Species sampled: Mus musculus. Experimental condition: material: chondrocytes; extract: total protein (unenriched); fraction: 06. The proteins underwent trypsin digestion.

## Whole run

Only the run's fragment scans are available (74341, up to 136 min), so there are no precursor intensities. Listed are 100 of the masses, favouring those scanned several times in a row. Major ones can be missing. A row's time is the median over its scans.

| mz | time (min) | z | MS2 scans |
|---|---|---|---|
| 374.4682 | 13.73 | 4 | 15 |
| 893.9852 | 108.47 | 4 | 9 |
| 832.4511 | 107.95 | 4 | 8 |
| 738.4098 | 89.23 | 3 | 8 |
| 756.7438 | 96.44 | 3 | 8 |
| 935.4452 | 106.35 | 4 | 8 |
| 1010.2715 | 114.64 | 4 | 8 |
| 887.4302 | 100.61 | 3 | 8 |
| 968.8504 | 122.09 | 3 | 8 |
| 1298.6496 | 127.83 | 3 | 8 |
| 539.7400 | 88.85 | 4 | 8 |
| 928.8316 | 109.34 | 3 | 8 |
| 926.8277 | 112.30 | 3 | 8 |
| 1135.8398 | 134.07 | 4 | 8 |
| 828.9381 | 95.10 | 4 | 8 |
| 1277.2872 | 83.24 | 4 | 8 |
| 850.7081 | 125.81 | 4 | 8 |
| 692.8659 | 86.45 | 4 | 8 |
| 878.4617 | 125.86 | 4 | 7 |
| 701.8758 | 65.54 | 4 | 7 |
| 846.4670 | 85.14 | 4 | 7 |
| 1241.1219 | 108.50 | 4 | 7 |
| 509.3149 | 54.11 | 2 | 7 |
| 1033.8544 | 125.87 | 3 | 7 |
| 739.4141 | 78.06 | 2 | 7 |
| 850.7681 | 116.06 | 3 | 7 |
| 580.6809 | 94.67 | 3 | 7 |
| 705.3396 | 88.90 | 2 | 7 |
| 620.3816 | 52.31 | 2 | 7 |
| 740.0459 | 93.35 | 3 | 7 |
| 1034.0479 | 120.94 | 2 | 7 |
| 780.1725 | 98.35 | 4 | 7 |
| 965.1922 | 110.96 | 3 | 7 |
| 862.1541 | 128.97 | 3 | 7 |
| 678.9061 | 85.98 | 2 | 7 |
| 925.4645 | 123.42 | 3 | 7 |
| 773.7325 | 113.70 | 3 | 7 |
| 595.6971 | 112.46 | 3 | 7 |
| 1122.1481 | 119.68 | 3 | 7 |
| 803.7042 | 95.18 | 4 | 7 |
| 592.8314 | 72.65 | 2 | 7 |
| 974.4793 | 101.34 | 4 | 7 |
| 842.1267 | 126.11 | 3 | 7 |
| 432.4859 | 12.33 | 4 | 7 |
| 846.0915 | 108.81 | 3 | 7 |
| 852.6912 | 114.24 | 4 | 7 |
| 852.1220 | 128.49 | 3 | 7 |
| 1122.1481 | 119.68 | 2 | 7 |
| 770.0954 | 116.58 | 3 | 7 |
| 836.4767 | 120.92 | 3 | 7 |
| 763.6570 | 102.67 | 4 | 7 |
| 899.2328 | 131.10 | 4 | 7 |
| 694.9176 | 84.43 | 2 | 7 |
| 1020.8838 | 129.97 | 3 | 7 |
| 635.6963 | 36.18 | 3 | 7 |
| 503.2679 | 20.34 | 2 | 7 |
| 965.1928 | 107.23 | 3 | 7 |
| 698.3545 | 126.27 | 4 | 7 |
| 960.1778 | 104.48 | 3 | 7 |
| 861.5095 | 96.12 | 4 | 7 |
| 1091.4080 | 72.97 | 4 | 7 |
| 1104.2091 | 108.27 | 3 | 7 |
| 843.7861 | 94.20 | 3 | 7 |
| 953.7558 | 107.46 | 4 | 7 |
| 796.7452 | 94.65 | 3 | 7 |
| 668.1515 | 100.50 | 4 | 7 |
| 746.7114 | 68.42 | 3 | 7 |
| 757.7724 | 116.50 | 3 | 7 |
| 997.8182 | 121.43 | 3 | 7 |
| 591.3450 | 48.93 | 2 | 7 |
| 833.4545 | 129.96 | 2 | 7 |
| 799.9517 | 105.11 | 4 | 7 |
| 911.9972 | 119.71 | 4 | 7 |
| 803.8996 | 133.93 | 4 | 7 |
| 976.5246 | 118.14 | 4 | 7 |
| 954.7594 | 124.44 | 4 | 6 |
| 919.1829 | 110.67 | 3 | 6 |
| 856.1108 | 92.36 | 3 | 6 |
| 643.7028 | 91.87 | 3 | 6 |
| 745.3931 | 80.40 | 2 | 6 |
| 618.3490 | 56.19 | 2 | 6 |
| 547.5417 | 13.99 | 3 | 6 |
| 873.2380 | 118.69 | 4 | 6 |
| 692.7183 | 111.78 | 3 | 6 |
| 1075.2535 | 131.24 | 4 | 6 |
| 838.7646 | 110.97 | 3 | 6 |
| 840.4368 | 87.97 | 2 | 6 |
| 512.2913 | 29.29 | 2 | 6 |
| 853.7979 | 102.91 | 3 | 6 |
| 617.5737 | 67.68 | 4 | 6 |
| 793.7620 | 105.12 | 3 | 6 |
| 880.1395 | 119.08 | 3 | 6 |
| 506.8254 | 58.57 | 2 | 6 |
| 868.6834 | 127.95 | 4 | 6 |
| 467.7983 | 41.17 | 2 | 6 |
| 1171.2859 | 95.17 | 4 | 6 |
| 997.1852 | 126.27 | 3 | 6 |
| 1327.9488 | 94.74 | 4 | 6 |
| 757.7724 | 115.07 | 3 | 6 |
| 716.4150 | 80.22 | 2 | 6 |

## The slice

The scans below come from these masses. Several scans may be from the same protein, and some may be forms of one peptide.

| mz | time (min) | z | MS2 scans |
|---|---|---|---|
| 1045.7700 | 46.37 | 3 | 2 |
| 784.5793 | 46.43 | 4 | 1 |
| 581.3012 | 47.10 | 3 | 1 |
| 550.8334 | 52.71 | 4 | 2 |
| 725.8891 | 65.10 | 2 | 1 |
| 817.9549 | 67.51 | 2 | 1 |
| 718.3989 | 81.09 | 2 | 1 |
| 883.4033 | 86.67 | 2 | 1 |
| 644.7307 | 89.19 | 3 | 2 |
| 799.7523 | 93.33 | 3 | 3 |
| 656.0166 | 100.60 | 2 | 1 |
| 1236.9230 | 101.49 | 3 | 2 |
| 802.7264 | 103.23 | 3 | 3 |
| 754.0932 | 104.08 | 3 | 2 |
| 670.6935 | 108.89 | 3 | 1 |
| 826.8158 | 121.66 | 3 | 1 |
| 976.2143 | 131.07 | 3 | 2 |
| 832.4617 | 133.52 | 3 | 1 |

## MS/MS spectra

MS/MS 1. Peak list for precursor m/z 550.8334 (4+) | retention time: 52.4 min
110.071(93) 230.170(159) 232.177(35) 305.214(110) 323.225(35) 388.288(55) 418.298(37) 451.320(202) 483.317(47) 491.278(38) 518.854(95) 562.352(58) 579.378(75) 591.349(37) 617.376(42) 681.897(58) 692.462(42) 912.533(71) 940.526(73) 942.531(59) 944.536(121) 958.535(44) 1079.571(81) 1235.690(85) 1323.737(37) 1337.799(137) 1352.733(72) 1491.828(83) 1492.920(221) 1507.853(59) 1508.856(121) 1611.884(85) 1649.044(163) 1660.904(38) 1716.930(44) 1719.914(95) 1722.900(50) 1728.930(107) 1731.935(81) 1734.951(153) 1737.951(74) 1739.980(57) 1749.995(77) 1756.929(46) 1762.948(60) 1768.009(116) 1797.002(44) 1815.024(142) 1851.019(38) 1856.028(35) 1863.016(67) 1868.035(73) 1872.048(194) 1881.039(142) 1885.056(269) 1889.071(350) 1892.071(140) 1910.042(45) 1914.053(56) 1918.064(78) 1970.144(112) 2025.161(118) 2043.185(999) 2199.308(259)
Sequences that fit:
1) [+304.2071]-IK[+304.2071]DREEEIQK[+304.2071] [probable, 90%]
Fragment annotation: 451.320 y1; 579.378 y2; 692.462 y3; 1235.690 y7; 418.298 b1; 483.317 b3^2; 1508.856 b7; 1749.995 b9; 562.352 y2-NH3; 617.376 b5-NH3^2; 681.897 b6-NH3^2; 1491.828 b7-NH3; 305.214 intact tag

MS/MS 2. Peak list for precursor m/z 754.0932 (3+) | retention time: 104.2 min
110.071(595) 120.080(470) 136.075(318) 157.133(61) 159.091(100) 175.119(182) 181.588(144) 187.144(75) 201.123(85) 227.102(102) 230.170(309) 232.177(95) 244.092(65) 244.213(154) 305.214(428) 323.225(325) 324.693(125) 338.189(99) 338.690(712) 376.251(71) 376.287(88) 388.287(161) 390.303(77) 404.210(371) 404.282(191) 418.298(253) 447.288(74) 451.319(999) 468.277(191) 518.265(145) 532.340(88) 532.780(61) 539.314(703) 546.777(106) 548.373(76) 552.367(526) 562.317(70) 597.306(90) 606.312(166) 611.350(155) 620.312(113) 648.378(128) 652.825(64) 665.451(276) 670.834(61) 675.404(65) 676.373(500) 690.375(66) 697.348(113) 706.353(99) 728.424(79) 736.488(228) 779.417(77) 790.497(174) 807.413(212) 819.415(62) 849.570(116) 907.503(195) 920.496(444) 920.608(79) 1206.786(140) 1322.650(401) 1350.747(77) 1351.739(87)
Sequences that fit:
1) [+304.2071]-YAHMIN[+0.9840]GFTALALTK[+304.2071] [confident, 99%]
Fragment annotation: 451.319 y1; 552.367 y2; 665.451 y3; 736.488 y4; 849.570 y5; 920.608 y6; 468.277 b1; 539.314 b2; 676.373 b3; 338.690 b3^2; 807.413 b4; 404.210 b4^2; 920.496 b5; 518.265 b6^2; 546.777 b7^2; 620.312 b8^2; 670.834 b9^2; 706.353 b10^2; 1322.650 b9-H2O; 697.348 b10-H2O^2; 648.378 a3; 779.417 a4; 110.071 immonium H; 120.080 immonium F; 136.075 immonium Y; 305.214 intact tag

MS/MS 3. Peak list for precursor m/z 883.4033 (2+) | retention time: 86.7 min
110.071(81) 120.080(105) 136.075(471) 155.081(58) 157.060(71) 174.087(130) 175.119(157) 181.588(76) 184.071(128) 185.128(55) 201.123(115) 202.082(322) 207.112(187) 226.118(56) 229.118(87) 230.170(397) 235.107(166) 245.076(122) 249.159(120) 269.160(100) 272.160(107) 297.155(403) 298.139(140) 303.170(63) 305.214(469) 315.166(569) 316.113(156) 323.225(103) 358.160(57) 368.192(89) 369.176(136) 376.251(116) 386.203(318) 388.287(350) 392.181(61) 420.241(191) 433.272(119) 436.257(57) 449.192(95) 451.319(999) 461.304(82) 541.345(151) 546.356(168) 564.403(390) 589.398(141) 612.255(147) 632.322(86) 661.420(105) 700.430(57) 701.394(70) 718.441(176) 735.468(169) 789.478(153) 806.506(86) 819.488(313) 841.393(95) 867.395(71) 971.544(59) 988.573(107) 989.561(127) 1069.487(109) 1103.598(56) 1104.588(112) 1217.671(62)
Sequences that fit: unidentified

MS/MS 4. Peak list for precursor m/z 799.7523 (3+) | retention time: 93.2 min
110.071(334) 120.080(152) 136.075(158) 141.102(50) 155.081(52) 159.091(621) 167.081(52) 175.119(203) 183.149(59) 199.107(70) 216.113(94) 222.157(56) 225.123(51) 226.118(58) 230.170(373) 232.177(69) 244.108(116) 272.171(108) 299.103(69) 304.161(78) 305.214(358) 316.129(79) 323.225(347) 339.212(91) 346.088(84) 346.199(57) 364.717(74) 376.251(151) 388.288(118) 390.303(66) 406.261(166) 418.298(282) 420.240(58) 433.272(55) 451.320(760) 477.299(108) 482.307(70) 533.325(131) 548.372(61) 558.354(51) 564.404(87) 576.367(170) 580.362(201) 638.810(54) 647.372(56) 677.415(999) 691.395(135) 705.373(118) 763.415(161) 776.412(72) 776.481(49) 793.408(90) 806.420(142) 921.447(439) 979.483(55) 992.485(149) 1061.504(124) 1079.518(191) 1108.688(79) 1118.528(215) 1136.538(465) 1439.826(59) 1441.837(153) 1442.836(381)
Sequences that fit:
1) [+304.2071]-ATVDDDASGWELGVPEK[+304.2071] [confident, 99%]
Fragment annotation: 451.320 y1; 580.362 y2; 677.415 y3; 339.212 y3^2; 776.481 y4; 376.251 b1; 477.299 b2; 576.367 b3; 691.395 b4; 806.420 b5; 921.447 b6; 992.485 b7; 1079.518 b8; 1136.538 b9; 558.354 b3-H2O; 1061.504 b8-H2O; 1118.528 b9-H2O; 548.372 a3; 216.113 int(GW-CO); 244.108 int(GW); 316.129 int(WE); 346.088 int(DDD); 159.091 immonium W; 305.214 intact tag

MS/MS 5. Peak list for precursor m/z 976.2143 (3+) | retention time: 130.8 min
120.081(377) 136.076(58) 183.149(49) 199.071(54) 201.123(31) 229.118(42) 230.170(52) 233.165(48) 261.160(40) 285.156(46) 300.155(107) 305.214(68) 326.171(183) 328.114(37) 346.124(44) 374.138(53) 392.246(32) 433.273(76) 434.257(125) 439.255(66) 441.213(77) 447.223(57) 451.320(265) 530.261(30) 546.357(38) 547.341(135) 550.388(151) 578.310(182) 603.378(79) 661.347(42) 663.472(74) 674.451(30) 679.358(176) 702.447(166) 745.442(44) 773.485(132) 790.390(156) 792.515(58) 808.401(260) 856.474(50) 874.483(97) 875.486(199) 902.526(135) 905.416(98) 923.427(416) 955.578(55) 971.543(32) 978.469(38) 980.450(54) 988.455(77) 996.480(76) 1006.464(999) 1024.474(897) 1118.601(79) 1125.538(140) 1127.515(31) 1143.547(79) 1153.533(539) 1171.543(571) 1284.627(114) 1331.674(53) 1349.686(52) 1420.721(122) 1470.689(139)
Sequences that fit:
1) [+304.2071]-QLGVAESESSGAPIDLLYELVK[+304.2071] [confident, 99%]
Fragment annotation: 451.320 y1; 550.388 y2; 663.472 y3; 792.515 y4; 955.578 y5; 433.273 b1; 546.357 b2; 603.378 b3; 702.447 b4; 773.485 b5; 902.526 b6; 1118.601 b8; 1349.686 b11; 1420.721 b12; 745.442 y10-NH3^2; 971.543 b7-H2O; 1331.674 b11-H2O; 674.451 a4; 136.076 immonium Y; 305.214 intact tag

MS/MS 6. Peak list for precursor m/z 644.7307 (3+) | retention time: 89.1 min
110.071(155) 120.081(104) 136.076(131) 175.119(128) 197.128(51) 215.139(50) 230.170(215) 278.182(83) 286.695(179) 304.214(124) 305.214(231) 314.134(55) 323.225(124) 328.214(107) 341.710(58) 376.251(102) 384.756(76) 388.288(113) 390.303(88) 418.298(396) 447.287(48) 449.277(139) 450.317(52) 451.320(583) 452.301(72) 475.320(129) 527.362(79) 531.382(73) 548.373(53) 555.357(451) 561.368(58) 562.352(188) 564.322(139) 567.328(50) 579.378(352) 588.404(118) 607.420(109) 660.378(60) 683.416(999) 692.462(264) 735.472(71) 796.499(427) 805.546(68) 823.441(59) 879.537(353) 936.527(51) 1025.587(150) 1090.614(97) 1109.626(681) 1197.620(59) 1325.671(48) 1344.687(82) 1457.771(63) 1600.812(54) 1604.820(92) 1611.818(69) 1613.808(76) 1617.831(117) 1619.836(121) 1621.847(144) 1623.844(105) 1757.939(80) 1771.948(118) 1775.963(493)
Sequences that fit:
1) [+304.2071]-LHQLTETLIQK[+304.2071] [confident, 99%]
Fragment annotation: 451.320 y1; 579.378 y2; 692.462 y3; 805.546 y4; 418.298 b1; 555.357 b2; 278.182 b2^2; 683.416 b3; 796.499 b4; 449.277 b5^2; 564.322 b7^2; 561.368 y2-H2O; 562.352 y2-NH3; 879.537 b5-H2O; 1109.626 b7-H2O; 390.303 a1; 527.362 a2; 197.128 int(LT-H2O); 215.139 int(LT); 110.071 immonium H; 305.214 intact tag

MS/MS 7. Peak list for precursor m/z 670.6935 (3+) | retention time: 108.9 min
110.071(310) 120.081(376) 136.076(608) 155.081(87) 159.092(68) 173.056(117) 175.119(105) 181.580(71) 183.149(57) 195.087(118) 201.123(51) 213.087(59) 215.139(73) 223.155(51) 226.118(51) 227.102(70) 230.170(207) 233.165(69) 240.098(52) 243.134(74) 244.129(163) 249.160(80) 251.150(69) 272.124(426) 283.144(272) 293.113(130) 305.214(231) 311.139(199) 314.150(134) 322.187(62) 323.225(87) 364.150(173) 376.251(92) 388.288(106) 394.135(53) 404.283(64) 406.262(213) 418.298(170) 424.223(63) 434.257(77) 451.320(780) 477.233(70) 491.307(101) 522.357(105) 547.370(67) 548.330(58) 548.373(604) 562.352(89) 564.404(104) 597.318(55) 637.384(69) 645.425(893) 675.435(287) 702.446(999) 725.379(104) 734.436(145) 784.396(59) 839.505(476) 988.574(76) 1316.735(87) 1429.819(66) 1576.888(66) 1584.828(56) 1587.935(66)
Sequences that fit:
1) DGVYFLYEALHGPPK[+304.2071] [confident, 99%]
Fragment annotation: 451.320 y1; 548.373 y2; 645.425 y3; 702.446 y4; 839.505 y5; 173.056 b2; 272.124 b3; 244.129 a3; 155.081 int(GP); 195.087 int(HG); 223.155 int(LH-CO); 251.150 int(LH); 283.144 int(YF-CO); 293.113 int(YE); 311.139 int(YF); 322.187 int(ALH); 364.150 int(YEA); 424.223 int(YFL); 477.233 int(LYEA); 110.071 immonium H; 120.081 immonium F; 136.076 immonium Y; 305.214 intact tag

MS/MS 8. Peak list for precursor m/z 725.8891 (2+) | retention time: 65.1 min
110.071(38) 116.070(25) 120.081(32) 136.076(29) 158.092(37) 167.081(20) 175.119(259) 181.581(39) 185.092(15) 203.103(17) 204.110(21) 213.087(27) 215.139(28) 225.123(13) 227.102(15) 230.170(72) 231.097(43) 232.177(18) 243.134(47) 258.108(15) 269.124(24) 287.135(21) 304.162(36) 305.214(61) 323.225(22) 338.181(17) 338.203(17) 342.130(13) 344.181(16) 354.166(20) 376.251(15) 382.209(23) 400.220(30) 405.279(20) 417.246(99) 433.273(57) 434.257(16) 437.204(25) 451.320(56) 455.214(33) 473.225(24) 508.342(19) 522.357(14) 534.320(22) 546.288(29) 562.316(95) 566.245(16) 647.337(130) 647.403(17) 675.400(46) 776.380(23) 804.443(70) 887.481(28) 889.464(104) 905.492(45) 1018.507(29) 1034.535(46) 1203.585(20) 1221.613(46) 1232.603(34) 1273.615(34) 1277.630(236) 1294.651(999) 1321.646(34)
Sequences that fit:
1) [+304.2071]-QELETELER [confident, 99%]
Fragment annotation: 175.119 y1; 304.162 y2; 417.246 y3; 546.288 y4; 647.337 y5; 776.380 y6; 889.464 y7; 1018.507 y8; 433.273 b1; 562.316 b2; 675.400 b3; 804.443 b4; 905.492 b5; 1034.535 b6; 158.092 y1-NH3; 287.135 y2-NH3; 400.220 y3-NH3; 887.481 b5-H2O; 405.279 a1; 534.320 a2; 647.403 a3; 344.181 int(LET); 473.225 int(ELET); 305.214 intact tag

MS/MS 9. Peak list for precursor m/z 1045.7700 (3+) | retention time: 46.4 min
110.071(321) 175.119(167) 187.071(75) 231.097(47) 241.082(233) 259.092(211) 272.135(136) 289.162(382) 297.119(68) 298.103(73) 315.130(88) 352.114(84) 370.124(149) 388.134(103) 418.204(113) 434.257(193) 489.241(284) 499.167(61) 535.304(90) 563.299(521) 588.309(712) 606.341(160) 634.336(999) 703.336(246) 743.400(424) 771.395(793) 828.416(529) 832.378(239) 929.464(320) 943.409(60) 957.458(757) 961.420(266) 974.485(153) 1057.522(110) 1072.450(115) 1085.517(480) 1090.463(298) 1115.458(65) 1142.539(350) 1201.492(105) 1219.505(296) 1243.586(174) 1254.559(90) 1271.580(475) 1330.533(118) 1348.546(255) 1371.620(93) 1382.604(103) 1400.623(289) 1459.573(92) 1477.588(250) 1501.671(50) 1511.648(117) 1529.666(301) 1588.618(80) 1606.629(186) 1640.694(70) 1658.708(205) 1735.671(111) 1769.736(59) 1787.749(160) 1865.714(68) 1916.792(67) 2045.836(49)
Sequences that fit:
1) [+304.2071]-EEAHGEQGEEEEEEEEEEDVAENR [confident, 99%]
Fragment annotation: 175.119 y1; 289.162 y2; 418.204 y3; 489.241 y4; 588.309 y5; 703.336 y6; 832.378 y7; 961.420 y8; 1090.463 y9; 1219.505 y10; 1348.546 y11; 1477.588 y12; 1606.629 y13; 1735.671 y14; 434.257 b1; 563.299 b2; 634.336 b3; 771.395 b4; 828.416 b5; 957.458 b6; 1085.517 b7; 1142.539 b8; 1271.580 b9; 1400.623 b10; 1529.666 b11; 1658.708 b12; 1787.749 b13; 1916.792 b14; 2045.836 b15; 272.135 y2-NH3; 943.409 y8-H2O; 1072.450 y9-H2O; 1201.492 y10-H2O; 1330.533 y11-H2O; 1459.573 y12-H2O; 1588.618 y13-H2O; 1254.559 b9-NH3; 1382.604 b10-H2O; 1511.648 b11-H2O; 1640.694 b12-H2O; 1769.736 b13-H2O; 535.304 a2; 606.341 a3; 743.400 a4; 929.464 a6; 1057.522 a7; 1243.586 a9; 1501.671 a11; 187.071 int(GE); 231.097 int(EE-CO); 241.082 int(EE-H2O); 259.092 int(EE); 297.119 int(GEQ-H2O); 315.130 int(GEQ); 370.124 int(EEE-H2O); 388.134 int(EEE); 110.071 immonium H

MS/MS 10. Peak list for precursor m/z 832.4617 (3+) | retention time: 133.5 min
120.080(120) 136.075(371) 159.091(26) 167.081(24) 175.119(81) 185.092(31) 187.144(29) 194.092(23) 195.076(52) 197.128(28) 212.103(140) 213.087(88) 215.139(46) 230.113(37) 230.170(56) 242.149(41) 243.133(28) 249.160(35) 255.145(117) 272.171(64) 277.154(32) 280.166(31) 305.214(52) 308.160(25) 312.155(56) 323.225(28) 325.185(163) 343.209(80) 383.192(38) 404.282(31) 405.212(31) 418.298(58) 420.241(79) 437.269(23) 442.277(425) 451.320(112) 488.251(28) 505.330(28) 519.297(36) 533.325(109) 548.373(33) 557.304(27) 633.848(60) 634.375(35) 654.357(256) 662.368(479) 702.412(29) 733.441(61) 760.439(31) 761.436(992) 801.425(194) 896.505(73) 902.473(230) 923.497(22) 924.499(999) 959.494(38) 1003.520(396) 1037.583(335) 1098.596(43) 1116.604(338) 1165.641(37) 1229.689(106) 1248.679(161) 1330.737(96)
Sequences that fit:
1) [+304.2071]-DLEVYLQTLLTTFPDVAPR [confident, 99%]
Fragment annotation: 175.119 y1; 272.171 y2; 343.209 y3; 442.277 y4; 557.304 y5; 654.357 y6; 801.425 y7; 902.473 y8; 1003.520 y9; 1116.604 y10; 1229.689 y11; 1330.737 y12; 420.241 b1; 533.325 b2; 662.368 b3; 761.436 b4; 924.499 b5; 1037.583 b6; 1165.641 b7; 255.145 y2-NH3; 1098.596 y10-H2O; 1248.679 b8-H2O; 505.330 a2; 634.375 a3; 733.441 a4; 896.505 a5; 185.092 int(PD-CO); 187.144 int(TL-CO); 197.128 int(TL-H2O); 212.103 int(QT-H2O); 213.087 int(PD); 215.139 int(TL); 230.113 int(QT); 242.149 int(LQ); 243.133 int(LE); 249.160 int(YL-CO); 277.154 int(YL); 312.155 int(PDV); 383.192 int(PDVA); 405.212 int(YLQ); 120.080 immonium F; 136.075 immonium Y; 305.214 intact tag

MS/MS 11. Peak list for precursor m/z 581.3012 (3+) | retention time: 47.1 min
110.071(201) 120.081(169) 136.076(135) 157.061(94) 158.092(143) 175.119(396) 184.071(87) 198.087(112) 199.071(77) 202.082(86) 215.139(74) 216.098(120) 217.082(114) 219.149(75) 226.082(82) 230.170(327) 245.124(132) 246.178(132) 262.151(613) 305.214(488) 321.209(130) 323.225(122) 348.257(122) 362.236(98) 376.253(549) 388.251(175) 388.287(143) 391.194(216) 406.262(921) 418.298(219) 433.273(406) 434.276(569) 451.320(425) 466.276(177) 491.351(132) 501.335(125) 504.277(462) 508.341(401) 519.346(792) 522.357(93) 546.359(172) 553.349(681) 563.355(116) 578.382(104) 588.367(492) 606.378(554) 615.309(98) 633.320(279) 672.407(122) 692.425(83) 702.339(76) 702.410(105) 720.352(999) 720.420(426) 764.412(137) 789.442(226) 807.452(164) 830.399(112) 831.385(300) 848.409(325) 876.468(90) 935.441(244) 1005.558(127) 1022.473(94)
Sequences that fit:
1) [+304.2071]-TLSNSSQSELESR [confident, 99%]
Fragment annotation: 175.119 y1; 262.151 y2; 391.194 y3; 504.277 y4; 633.320 y5; 720.352 y6; 848.409 y7; 935.441 y8; 1022.473 y9; 406.262 b1; 519.346 b2; 606.378 b3; 720.420 b4; 807.452 b5; 158.092 y1-NH3; 245.124 y2-NH3; 615.309 y5-H2O; 702.339 y6-H2O; 830.399 y7-H2O; 831.385 y7-NH3; 501.335 b2-H2O; 588.367 b3-H2O; 702.410 b4-H2O; 789.442 b5-H2O; 876.468 b6-H2O; 491.351 a2; 578.382 a3; 692.425 a4; 184.071 int(SN-H2O); 198.087 int(SQ-H2O); 199.071 int(SE-H2O); 202.082 int(SN); 216.098 int(SQ); 217.082 int(SE); 305.214 intact tag

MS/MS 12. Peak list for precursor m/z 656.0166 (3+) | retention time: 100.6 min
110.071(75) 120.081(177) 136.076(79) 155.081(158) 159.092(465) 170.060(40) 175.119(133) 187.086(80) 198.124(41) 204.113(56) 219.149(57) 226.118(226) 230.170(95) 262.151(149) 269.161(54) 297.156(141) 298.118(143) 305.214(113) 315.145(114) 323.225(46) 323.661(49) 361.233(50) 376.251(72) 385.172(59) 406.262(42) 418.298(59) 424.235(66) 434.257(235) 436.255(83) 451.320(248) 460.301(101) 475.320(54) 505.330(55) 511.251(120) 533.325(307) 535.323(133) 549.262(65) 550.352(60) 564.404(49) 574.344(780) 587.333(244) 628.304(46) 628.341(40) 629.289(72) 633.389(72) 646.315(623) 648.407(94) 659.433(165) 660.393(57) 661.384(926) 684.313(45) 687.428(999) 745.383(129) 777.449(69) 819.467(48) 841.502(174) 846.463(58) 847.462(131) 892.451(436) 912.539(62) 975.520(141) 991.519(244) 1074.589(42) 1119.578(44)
Sequences that fit:
1) [+304.2071]-EVQWQVFVPSAESR [confident, 99%]
Fragment annotation: 175.119 y1; 262.151 y2; 549.262 y5; 646.315 y6; 323.661 y6^2; 745.383 y7; 892.451 y8; 991.519 y9; 1119.578 y10; 434.257 b1; 533.325 b2; 661.384 b3; 847.462 b4; 975.520 b5; 1074.589 b6; 628.304 y6-H2O; 629.289 y6-NH3; 315.145 y6-NH3^2; 406.262 a1; 505.330 a2; 633.389 a3; 819.467 a4; 385.172 int(PSAE); 120.081 immonium F; 159.092 immonium W; 305.214 intact tag

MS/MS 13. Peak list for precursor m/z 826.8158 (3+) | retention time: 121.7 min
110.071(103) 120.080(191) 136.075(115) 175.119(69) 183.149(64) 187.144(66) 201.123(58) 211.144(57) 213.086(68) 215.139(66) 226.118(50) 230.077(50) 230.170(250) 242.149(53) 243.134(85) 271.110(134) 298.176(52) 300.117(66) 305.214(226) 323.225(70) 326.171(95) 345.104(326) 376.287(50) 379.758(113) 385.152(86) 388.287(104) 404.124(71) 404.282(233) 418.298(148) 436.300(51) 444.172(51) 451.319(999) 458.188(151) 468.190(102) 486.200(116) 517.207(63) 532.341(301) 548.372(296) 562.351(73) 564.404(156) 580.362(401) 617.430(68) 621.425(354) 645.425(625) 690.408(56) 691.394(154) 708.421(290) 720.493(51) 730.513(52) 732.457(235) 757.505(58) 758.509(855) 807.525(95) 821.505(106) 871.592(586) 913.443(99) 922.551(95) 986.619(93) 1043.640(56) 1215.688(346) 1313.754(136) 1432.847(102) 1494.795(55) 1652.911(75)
Sequences that fit:
1) [+304.2071]-VQLLLN[+0.9840]GGDVLETLQEK[+304.2071] [confident, 99%]
Fragment annotation: 451.319 y1; 580.362 y2; 708.421 y3; 821.505 y4; 922.551 y5; 404.282 b1; 532.341 b2; 645.425 b3; 758.509 b4; 871.592 b5; 986.619 b6; 1043.640 b7; 1215.688 b9; 562.351 y2-H2O; 690.408 y3-H2O; 691.394 y3-NH3; 376.287 a1; 617.430 a3; 730.513 a4; 187.144 int(TL-CO); 215.139 int(TL); 230.077 int(N[+0.9840]GG); 242.149 int(QL); 243.134 int(LE); 345.104 int(N[+0.9840]GGD); 305.214 intact tag

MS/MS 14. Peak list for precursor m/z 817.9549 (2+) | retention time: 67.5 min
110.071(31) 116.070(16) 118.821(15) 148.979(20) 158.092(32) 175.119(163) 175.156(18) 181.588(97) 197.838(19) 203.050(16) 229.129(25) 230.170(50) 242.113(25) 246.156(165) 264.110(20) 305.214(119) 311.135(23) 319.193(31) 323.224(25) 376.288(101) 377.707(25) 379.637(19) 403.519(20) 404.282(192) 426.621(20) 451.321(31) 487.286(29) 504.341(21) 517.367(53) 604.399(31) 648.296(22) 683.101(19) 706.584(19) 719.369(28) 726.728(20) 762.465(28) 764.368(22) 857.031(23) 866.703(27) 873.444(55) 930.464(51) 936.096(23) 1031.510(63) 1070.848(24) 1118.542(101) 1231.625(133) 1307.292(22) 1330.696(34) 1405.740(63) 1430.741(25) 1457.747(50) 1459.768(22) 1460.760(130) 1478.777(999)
Sequences that fit:
1) [+304.2071]-VLSTGGPGSSLEAR [confident, 99%]
Fragment annotation: 175.119 y1; 246.156 y2; 719.369 y7; 873.444 y9; 930.464 y10; 1031.510 y11; 1118.542 y12; 1231.625 y13; 404.282 b1; 517.367 b2; 604.399 b3; 762.465 b5; 158.092 y1-NH3; 229.129 y2-NH3; 376.288 a1; 242.113 int(PGS); 305.214 intact tag

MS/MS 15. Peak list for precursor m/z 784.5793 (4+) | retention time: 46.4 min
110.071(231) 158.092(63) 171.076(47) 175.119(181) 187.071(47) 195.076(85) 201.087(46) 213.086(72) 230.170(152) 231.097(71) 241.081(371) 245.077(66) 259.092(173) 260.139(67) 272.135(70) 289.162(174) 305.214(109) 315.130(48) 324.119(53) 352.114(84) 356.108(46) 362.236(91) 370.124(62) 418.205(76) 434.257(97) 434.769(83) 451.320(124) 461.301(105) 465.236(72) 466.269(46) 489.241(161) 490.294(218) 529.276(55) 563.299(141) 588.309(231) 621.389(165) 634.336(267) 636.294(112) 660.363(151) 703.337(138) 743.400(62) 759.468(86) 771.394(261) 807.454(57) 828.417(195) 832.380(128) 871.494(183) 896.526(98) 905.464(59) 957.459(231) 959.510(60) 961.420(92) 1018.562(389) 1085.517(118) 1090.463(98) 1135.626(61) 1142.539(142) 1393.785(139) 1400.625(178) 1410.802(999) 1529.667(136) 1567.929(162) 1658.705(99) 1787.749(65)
Same neutral mass as scan 9, at another charge and at about the same time. The peaks in common include that scan's y2, y3, y4, y5, y6, y7, y8 and y9.
Sequences that fit:
1) [+304.2071]-EEAHGEQGEEEEEEEEEEDVAENR [confident, 99%]
Fragment annotation: 175.119 y1; 289.162 y2; 418.205 y3; 489.241 y4; 588.309 y5; 703.337 y6; 832.380 y7; 961.420 y8; 1090.463 y9; 434.257 b1; 563.299 b2; 634.336 b3; 771.394 b4; 828.417 b5; 957.459 b6; 1085.517 b7; 1142.539 b8; 636.294 b9^2; 1400.625 b10; 1529.667 b11; 1658.705 b12; 1787.749 b13; 158.092 y1-NH3; 272.135 y2-NH3; 743.400 a4; 187.071 int(GE); 201.087 int(EA); 231.097 int(EE-CO); 241.081 int(EE-H2O); 245.077 int(ED); 259.092 int(EE); 315.130 int(GEQ); 110.071 immonium H; 305.214 intact tag

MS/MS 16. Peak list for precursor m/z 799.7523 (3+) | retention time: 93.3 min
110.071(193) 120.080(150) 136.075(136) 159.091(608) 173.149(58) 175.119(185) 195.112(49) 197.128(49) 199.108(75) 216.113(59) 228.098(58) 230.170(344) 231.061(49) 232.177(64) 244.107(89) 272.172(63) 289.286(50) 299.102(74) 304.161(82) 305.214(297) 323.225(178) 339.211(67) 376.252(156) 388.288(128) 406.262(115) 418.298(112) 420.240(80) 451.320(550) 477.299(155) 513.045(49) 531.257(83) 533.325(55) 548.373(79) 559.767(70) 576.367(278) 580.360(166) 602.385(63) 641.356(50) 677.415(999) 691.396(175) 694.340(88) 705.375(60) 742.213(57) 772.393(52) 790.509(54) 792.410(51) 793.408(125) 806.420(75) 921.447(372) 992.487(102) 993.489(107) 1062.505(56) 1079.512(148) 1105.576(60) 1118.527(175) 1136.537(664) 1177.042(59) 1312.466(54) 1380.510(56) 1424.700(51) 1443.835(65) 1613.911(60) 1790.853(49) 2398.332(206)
The same precursor as scan 4 and at about the same time. Recurring here: that scan's b6, b7, b8, b9, y1, y2, y3 and y3^2.
Sequences that fit:
1) [+304.2071]-ATVDDDASGWELGVPEK[+304.2071] [confident, 99%]
Fragment annotation: 451.320 y1; 580.360 y2; 677.415 y3; 339.211 y3^2; 376.252 b1; 477.299 b2; 576.367 b3; 691.396 b4; 806.420 b5; 921.447 b6; 992.487 b7; 1079.512 b8; 1136.537 b9; 1118.527 b9-H2O; 548.373 a3; 197.128 int(VP); 216.113 int(GW-CO); 231.061 int(DD); 244.107 int(GW); 159.091 immonium W; 305.214 intact tag; 993.489 b7 M+1

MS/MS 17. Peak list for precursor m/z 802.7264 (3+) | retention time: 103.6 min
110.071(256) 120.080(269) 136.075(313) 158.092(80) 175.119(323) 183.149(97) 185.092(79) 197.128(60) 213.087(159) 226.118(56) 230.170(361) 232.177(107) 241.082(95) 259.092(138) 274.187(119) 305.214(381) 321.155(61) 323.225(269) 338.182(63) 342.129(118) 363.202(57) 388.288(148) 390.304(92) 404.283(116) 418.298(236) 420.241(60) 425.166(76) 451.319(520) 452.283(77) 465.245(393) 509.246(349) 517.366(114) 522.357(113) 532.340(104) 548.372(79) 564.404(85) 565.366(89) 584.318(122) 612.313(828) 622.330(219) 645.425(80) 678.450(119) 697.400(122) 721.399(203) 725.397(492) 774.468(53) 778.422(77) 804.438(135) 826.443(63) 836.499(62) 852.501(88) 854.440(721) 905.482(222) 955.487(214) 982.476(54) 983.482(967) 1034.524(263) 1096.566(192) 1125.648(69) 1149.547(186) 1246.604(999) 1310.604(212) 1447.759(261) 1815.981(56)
Sequences that fit:
1) [+304.2071]-C[+57.0215]FIEEIPDETM[+15.9949]VIGNYR [confident, 99%]
Fragment annotation: 175.119 y1; 338.182 y2; 509.246 y4; 622.330 y5; 721.399 y6; 1310.604 y11; 465.245 b1; 612.313 b2; 725.397 b3; 854.440 b4; 983.482 b5; 1096.566 b6; 158.092 y1-NH3; 321.155 y2-NH3; 804.438 y7-CH4SO; 905.482 y8-CH4SO; 1034.524 y9-CH4SO; 1149.547 y10-CH4SO; 1246.604 y11-CH4SO; 584.318 a2; 697.400 a3; 826.443 a4; 955.487 a5; 185.092 int(PD-CO); 213.087 int(PD); 241.082 int(EE-H2O); 259.092 int(EE); 342.129 int(PDE); 120.080 immonium F; 136.075 immonium Y; 305.214 intact tag

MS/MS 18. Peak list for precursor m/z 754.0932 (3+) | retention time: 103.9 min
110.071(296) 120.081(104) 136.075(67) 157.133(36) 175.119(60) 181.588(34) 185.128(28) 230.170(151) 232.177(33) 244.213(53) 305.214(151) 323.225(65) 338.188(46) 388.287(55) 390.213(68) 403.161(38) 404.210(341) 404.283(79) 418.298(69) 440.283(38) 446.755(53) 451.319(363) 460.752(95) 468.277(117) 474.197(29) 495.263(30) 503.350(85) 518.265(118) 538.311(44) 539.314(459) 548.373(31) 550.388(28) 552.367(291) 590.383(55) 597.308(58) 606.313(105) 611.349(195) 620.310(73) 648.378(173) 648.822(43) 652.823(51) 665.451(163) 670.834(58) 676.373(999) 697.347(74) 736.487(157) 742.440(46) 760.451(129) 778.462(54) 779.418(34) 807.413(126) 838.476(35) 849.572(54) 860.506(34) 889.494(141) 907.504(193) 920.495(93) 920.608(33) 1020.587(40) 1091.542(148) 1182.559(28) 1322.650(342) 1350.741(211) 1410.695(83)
The same precursor as scan 2 and at about the same time. Shared peaks include scan 2's b8^2, b9^2, y1, y2, y3, y4, y5 and y6.
Sequences that fit:
1) [+304.2071]-YAHMIN[+0.9840]GFTALALTK[+304.2071] [confident, 98%]
Fragment annotation: 451.319 y1; 552.367 y2; 665.451 y3; 736.487 y4; 849.572 y5; 920.608 y6; 468.277 b1; 539.314 b2; 676.373 b3; 807.413 b4; 404.210 b4^2; 920.495 b5; 460.752 b5^2; 518.265 b6^2; 620.310 b8^2; 670.834 b9^2; 1322.650 b9-H2O; 697.347 b10-H2O^2; 440.283 a1; 648.378 a3; 779.418 a4; 157.133 int(AL-CO); 185.128 int(AL); 110.071 immonium H; 120.081 immonium F; 136.075 immonium Y; 305.214 intact tag

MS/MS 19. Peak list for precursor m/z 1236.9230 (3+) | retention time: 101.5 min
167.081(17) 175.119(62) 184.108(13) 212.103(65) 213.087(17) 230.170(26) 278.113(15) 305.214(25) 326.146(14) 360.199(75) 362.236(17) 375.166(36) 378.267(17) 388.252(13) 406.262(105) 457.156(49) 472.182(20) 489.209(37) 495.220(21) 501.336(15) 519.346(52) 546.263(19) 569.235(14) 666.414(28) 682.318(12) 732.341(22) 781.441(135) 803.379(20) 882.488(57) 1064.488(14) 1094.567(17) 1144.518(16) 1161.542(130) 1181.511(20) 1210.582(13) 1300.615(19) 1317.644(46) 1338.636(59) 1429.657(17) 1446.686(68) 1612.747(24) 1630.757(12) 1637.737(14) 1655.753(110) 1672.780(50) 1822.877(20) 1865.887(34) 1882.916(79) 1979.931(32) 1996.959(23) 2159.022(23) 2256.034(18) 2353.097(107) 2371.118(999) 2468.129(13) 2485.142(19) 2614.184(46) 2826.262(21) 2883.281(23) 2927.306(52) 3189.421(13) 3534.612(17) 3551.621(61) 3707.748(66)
Sequences that fit:
1) [+304.2071]-TIFDTPDEDPNYNPLPEERPGGFAWGEGQR [confident, 99%]
Fragment annotation: 175.119 y1; 360.199 y3; 546.263 y5; 732.341 y6; 803.379 y7; 1064.488 y10; 1161.542 y11; 1317.644 y12; 1446.686 y13; 1672.780 y15; 1882.916 y17; 1996.959 y18; 2371.118 y21; 406.262 b1; 519.346 b2; 666.414 b3; 781.441 b4; 882.488 b5; 1094.567 b7; 1338.636 b9; 3534.612 b29; 1144.518 y11-NH3; 1300.615 y12-NH3; 1429.657 y13-NH3; 1655.753 y15-NH3; 1865.887 y17-NH3; 1979.931 y18-NH3; 2353.097 y21-H2O; 2468.129 y22-H2O; 501.336 b2-H2O; 378.267 a1; 184.108 int(PN-CO); 212.103 int(PN); 213.087 int(PD); 278.113 int(NY); 375.166 int(PNY); 457.156 int(PDED); 489.209 int(PNYN); 305.214 intact tag

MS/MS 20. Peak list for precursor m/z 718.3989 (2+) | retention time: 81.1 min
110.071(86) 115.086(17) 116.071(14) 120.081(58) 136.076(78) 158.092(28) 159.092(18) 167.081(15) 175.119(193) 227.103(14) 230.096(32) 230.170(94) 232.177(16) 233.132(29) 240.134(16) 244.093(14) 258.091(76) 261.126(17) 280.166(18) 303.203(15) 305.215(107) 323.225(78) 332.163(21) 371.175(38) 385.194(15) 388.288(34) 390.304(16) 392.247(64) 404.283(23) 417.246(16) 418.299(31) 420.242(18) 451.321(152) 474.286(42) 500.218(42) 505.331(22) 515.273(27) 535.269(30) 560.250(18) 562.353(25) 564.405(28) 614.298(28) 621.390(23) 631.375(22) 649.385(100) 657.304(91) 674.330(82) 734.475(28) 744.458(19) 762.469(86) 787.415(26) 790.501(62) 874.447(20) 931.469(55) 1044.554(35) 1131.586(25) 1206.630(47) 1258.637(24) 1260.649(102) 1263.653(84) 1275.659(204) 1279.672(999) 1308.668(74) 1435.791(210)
Sequences that fit:
1) [+304.2071]-SIGSLPC[+57.0215]LER [confident, 99%]
Fragment annotation: 175.119 y1; 417.246 y3; 674.330 y5; 787.415 y6; 874.447 y7; 931.469 y8; 1044.554 y9; 392.247 b1; 505.331 b2; 562.353 b3; 649.385 b4; 762.469 b5; 158.092 y1-NH3; 560.250 y4-NH3; 657.304 y5-NH3; 631.375 b4-H2O; 744.458 b5-H2O; 621.390 a4; 734.475 a5; 1435.791 precursor; 371.175 int(LPC[+57.0215]); 500.218 int(PC[+57.0215]LE); 305.215 intact tag

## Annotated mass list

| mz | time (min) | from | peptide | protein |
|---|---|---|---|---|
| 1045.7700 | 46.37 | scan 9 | [+304.2071]-EEAHGEQGEEEEEEEEEEDVAENR | Nisch |
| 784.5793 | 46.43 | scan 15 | [+304.2071]-EEAHGEQGEEEEEEEEEEDVAENR | Nisch |
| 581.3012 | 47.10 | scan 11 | [+304.2071]-TLSNSSQSELESR | Golga5 |
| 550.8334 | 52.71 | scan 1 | [+304.2071]-IK[+304.2071]DREEEIQK[+304.2071] | Golga5 |
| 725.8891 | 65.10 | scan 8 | [+304.2071]-QELETELER | Golga5 |
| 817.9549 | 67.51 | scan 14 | [+304.2071]-VLSTGGPGSSLEAR | Wiz (or a close relative) |
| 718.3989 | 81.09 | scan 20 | [+304.2071]-SIGSLPC[+57.0215]LER | Nisch |
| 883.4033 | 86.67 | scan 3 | no label | - |
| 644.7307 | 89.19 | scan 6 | [+304.2071]-LHQLTETLIQK[+304.2071] | Golga5 |
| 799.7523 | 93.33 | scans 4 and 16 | [+304.2071]-ATVDDDASGWELGVPEK[+304.2071] | Naa35 |
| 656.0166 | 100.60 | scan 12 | [+304.2071]-EVQWQVFVPSAESR | Nisch |
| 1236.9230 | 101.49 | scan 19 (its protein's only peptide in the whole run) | [+304.2071]-TIFDTPDEDPNYNPLPEERPGGFAWGEGQR | Derl2 (rests on one peptide) |
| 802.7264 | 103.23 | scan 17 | [+304.2071]-C[+57.0215]FIEEIPDETM[+15.9949]VIGNYR | Tmed9 (or a close relative) |
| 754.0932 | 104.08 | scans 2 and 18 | [+304.2071]-YAHMIN[+0.9840]GFTALALTK[+304.2071] | Adss2 |
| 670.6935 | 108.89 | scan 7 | DGVYFLYEALHGPPK[+304.2071] | Adss2 |
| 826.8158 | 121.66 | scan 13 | [+304.2071]-VQLLLN[+0.9840]GGDVLETLQEK[+304.2071] | Gclc |
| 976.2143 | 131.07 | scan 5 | [+304.2071]-QLGVAESESSGAPIDLLYELVK[+304.2071] | Wiz (or a close relative) |
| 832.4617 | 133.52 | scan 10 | [+304.2071]-DLEVYLQTLLTTFPDVAPR | Nisch |

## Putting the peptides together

- Scans 1, 6, 8 and 11: 4 peptides of Golgin subfamily A member 5 (Golga5, Q9QYE6). These scans cover residues 527-535, 558-567 and 576-599 of its 729 residues.
- Scans 2, 7 and 18: 2 peptides of Adenylosuccinate synthetase isozyme 2 (Adss2, P46664). These scans cover residues 233-247 and 348-362 of its 456 residues.
- Scans 5 and 14: 2 peptides of Isoform 2 of Protein Wiz (Wiz, O88286-3). These scans cover residues 226-247 and 444-457 of its 982 residues. Each could also come from a close relative.
- Scans 9, 10, 12, 15 and 20: 4 peptides of Nischarin (Nisch, Q80TM9). These scans cover residues 92-110, 399-408, 631-654 and 1555-1568 of its 1593 residues.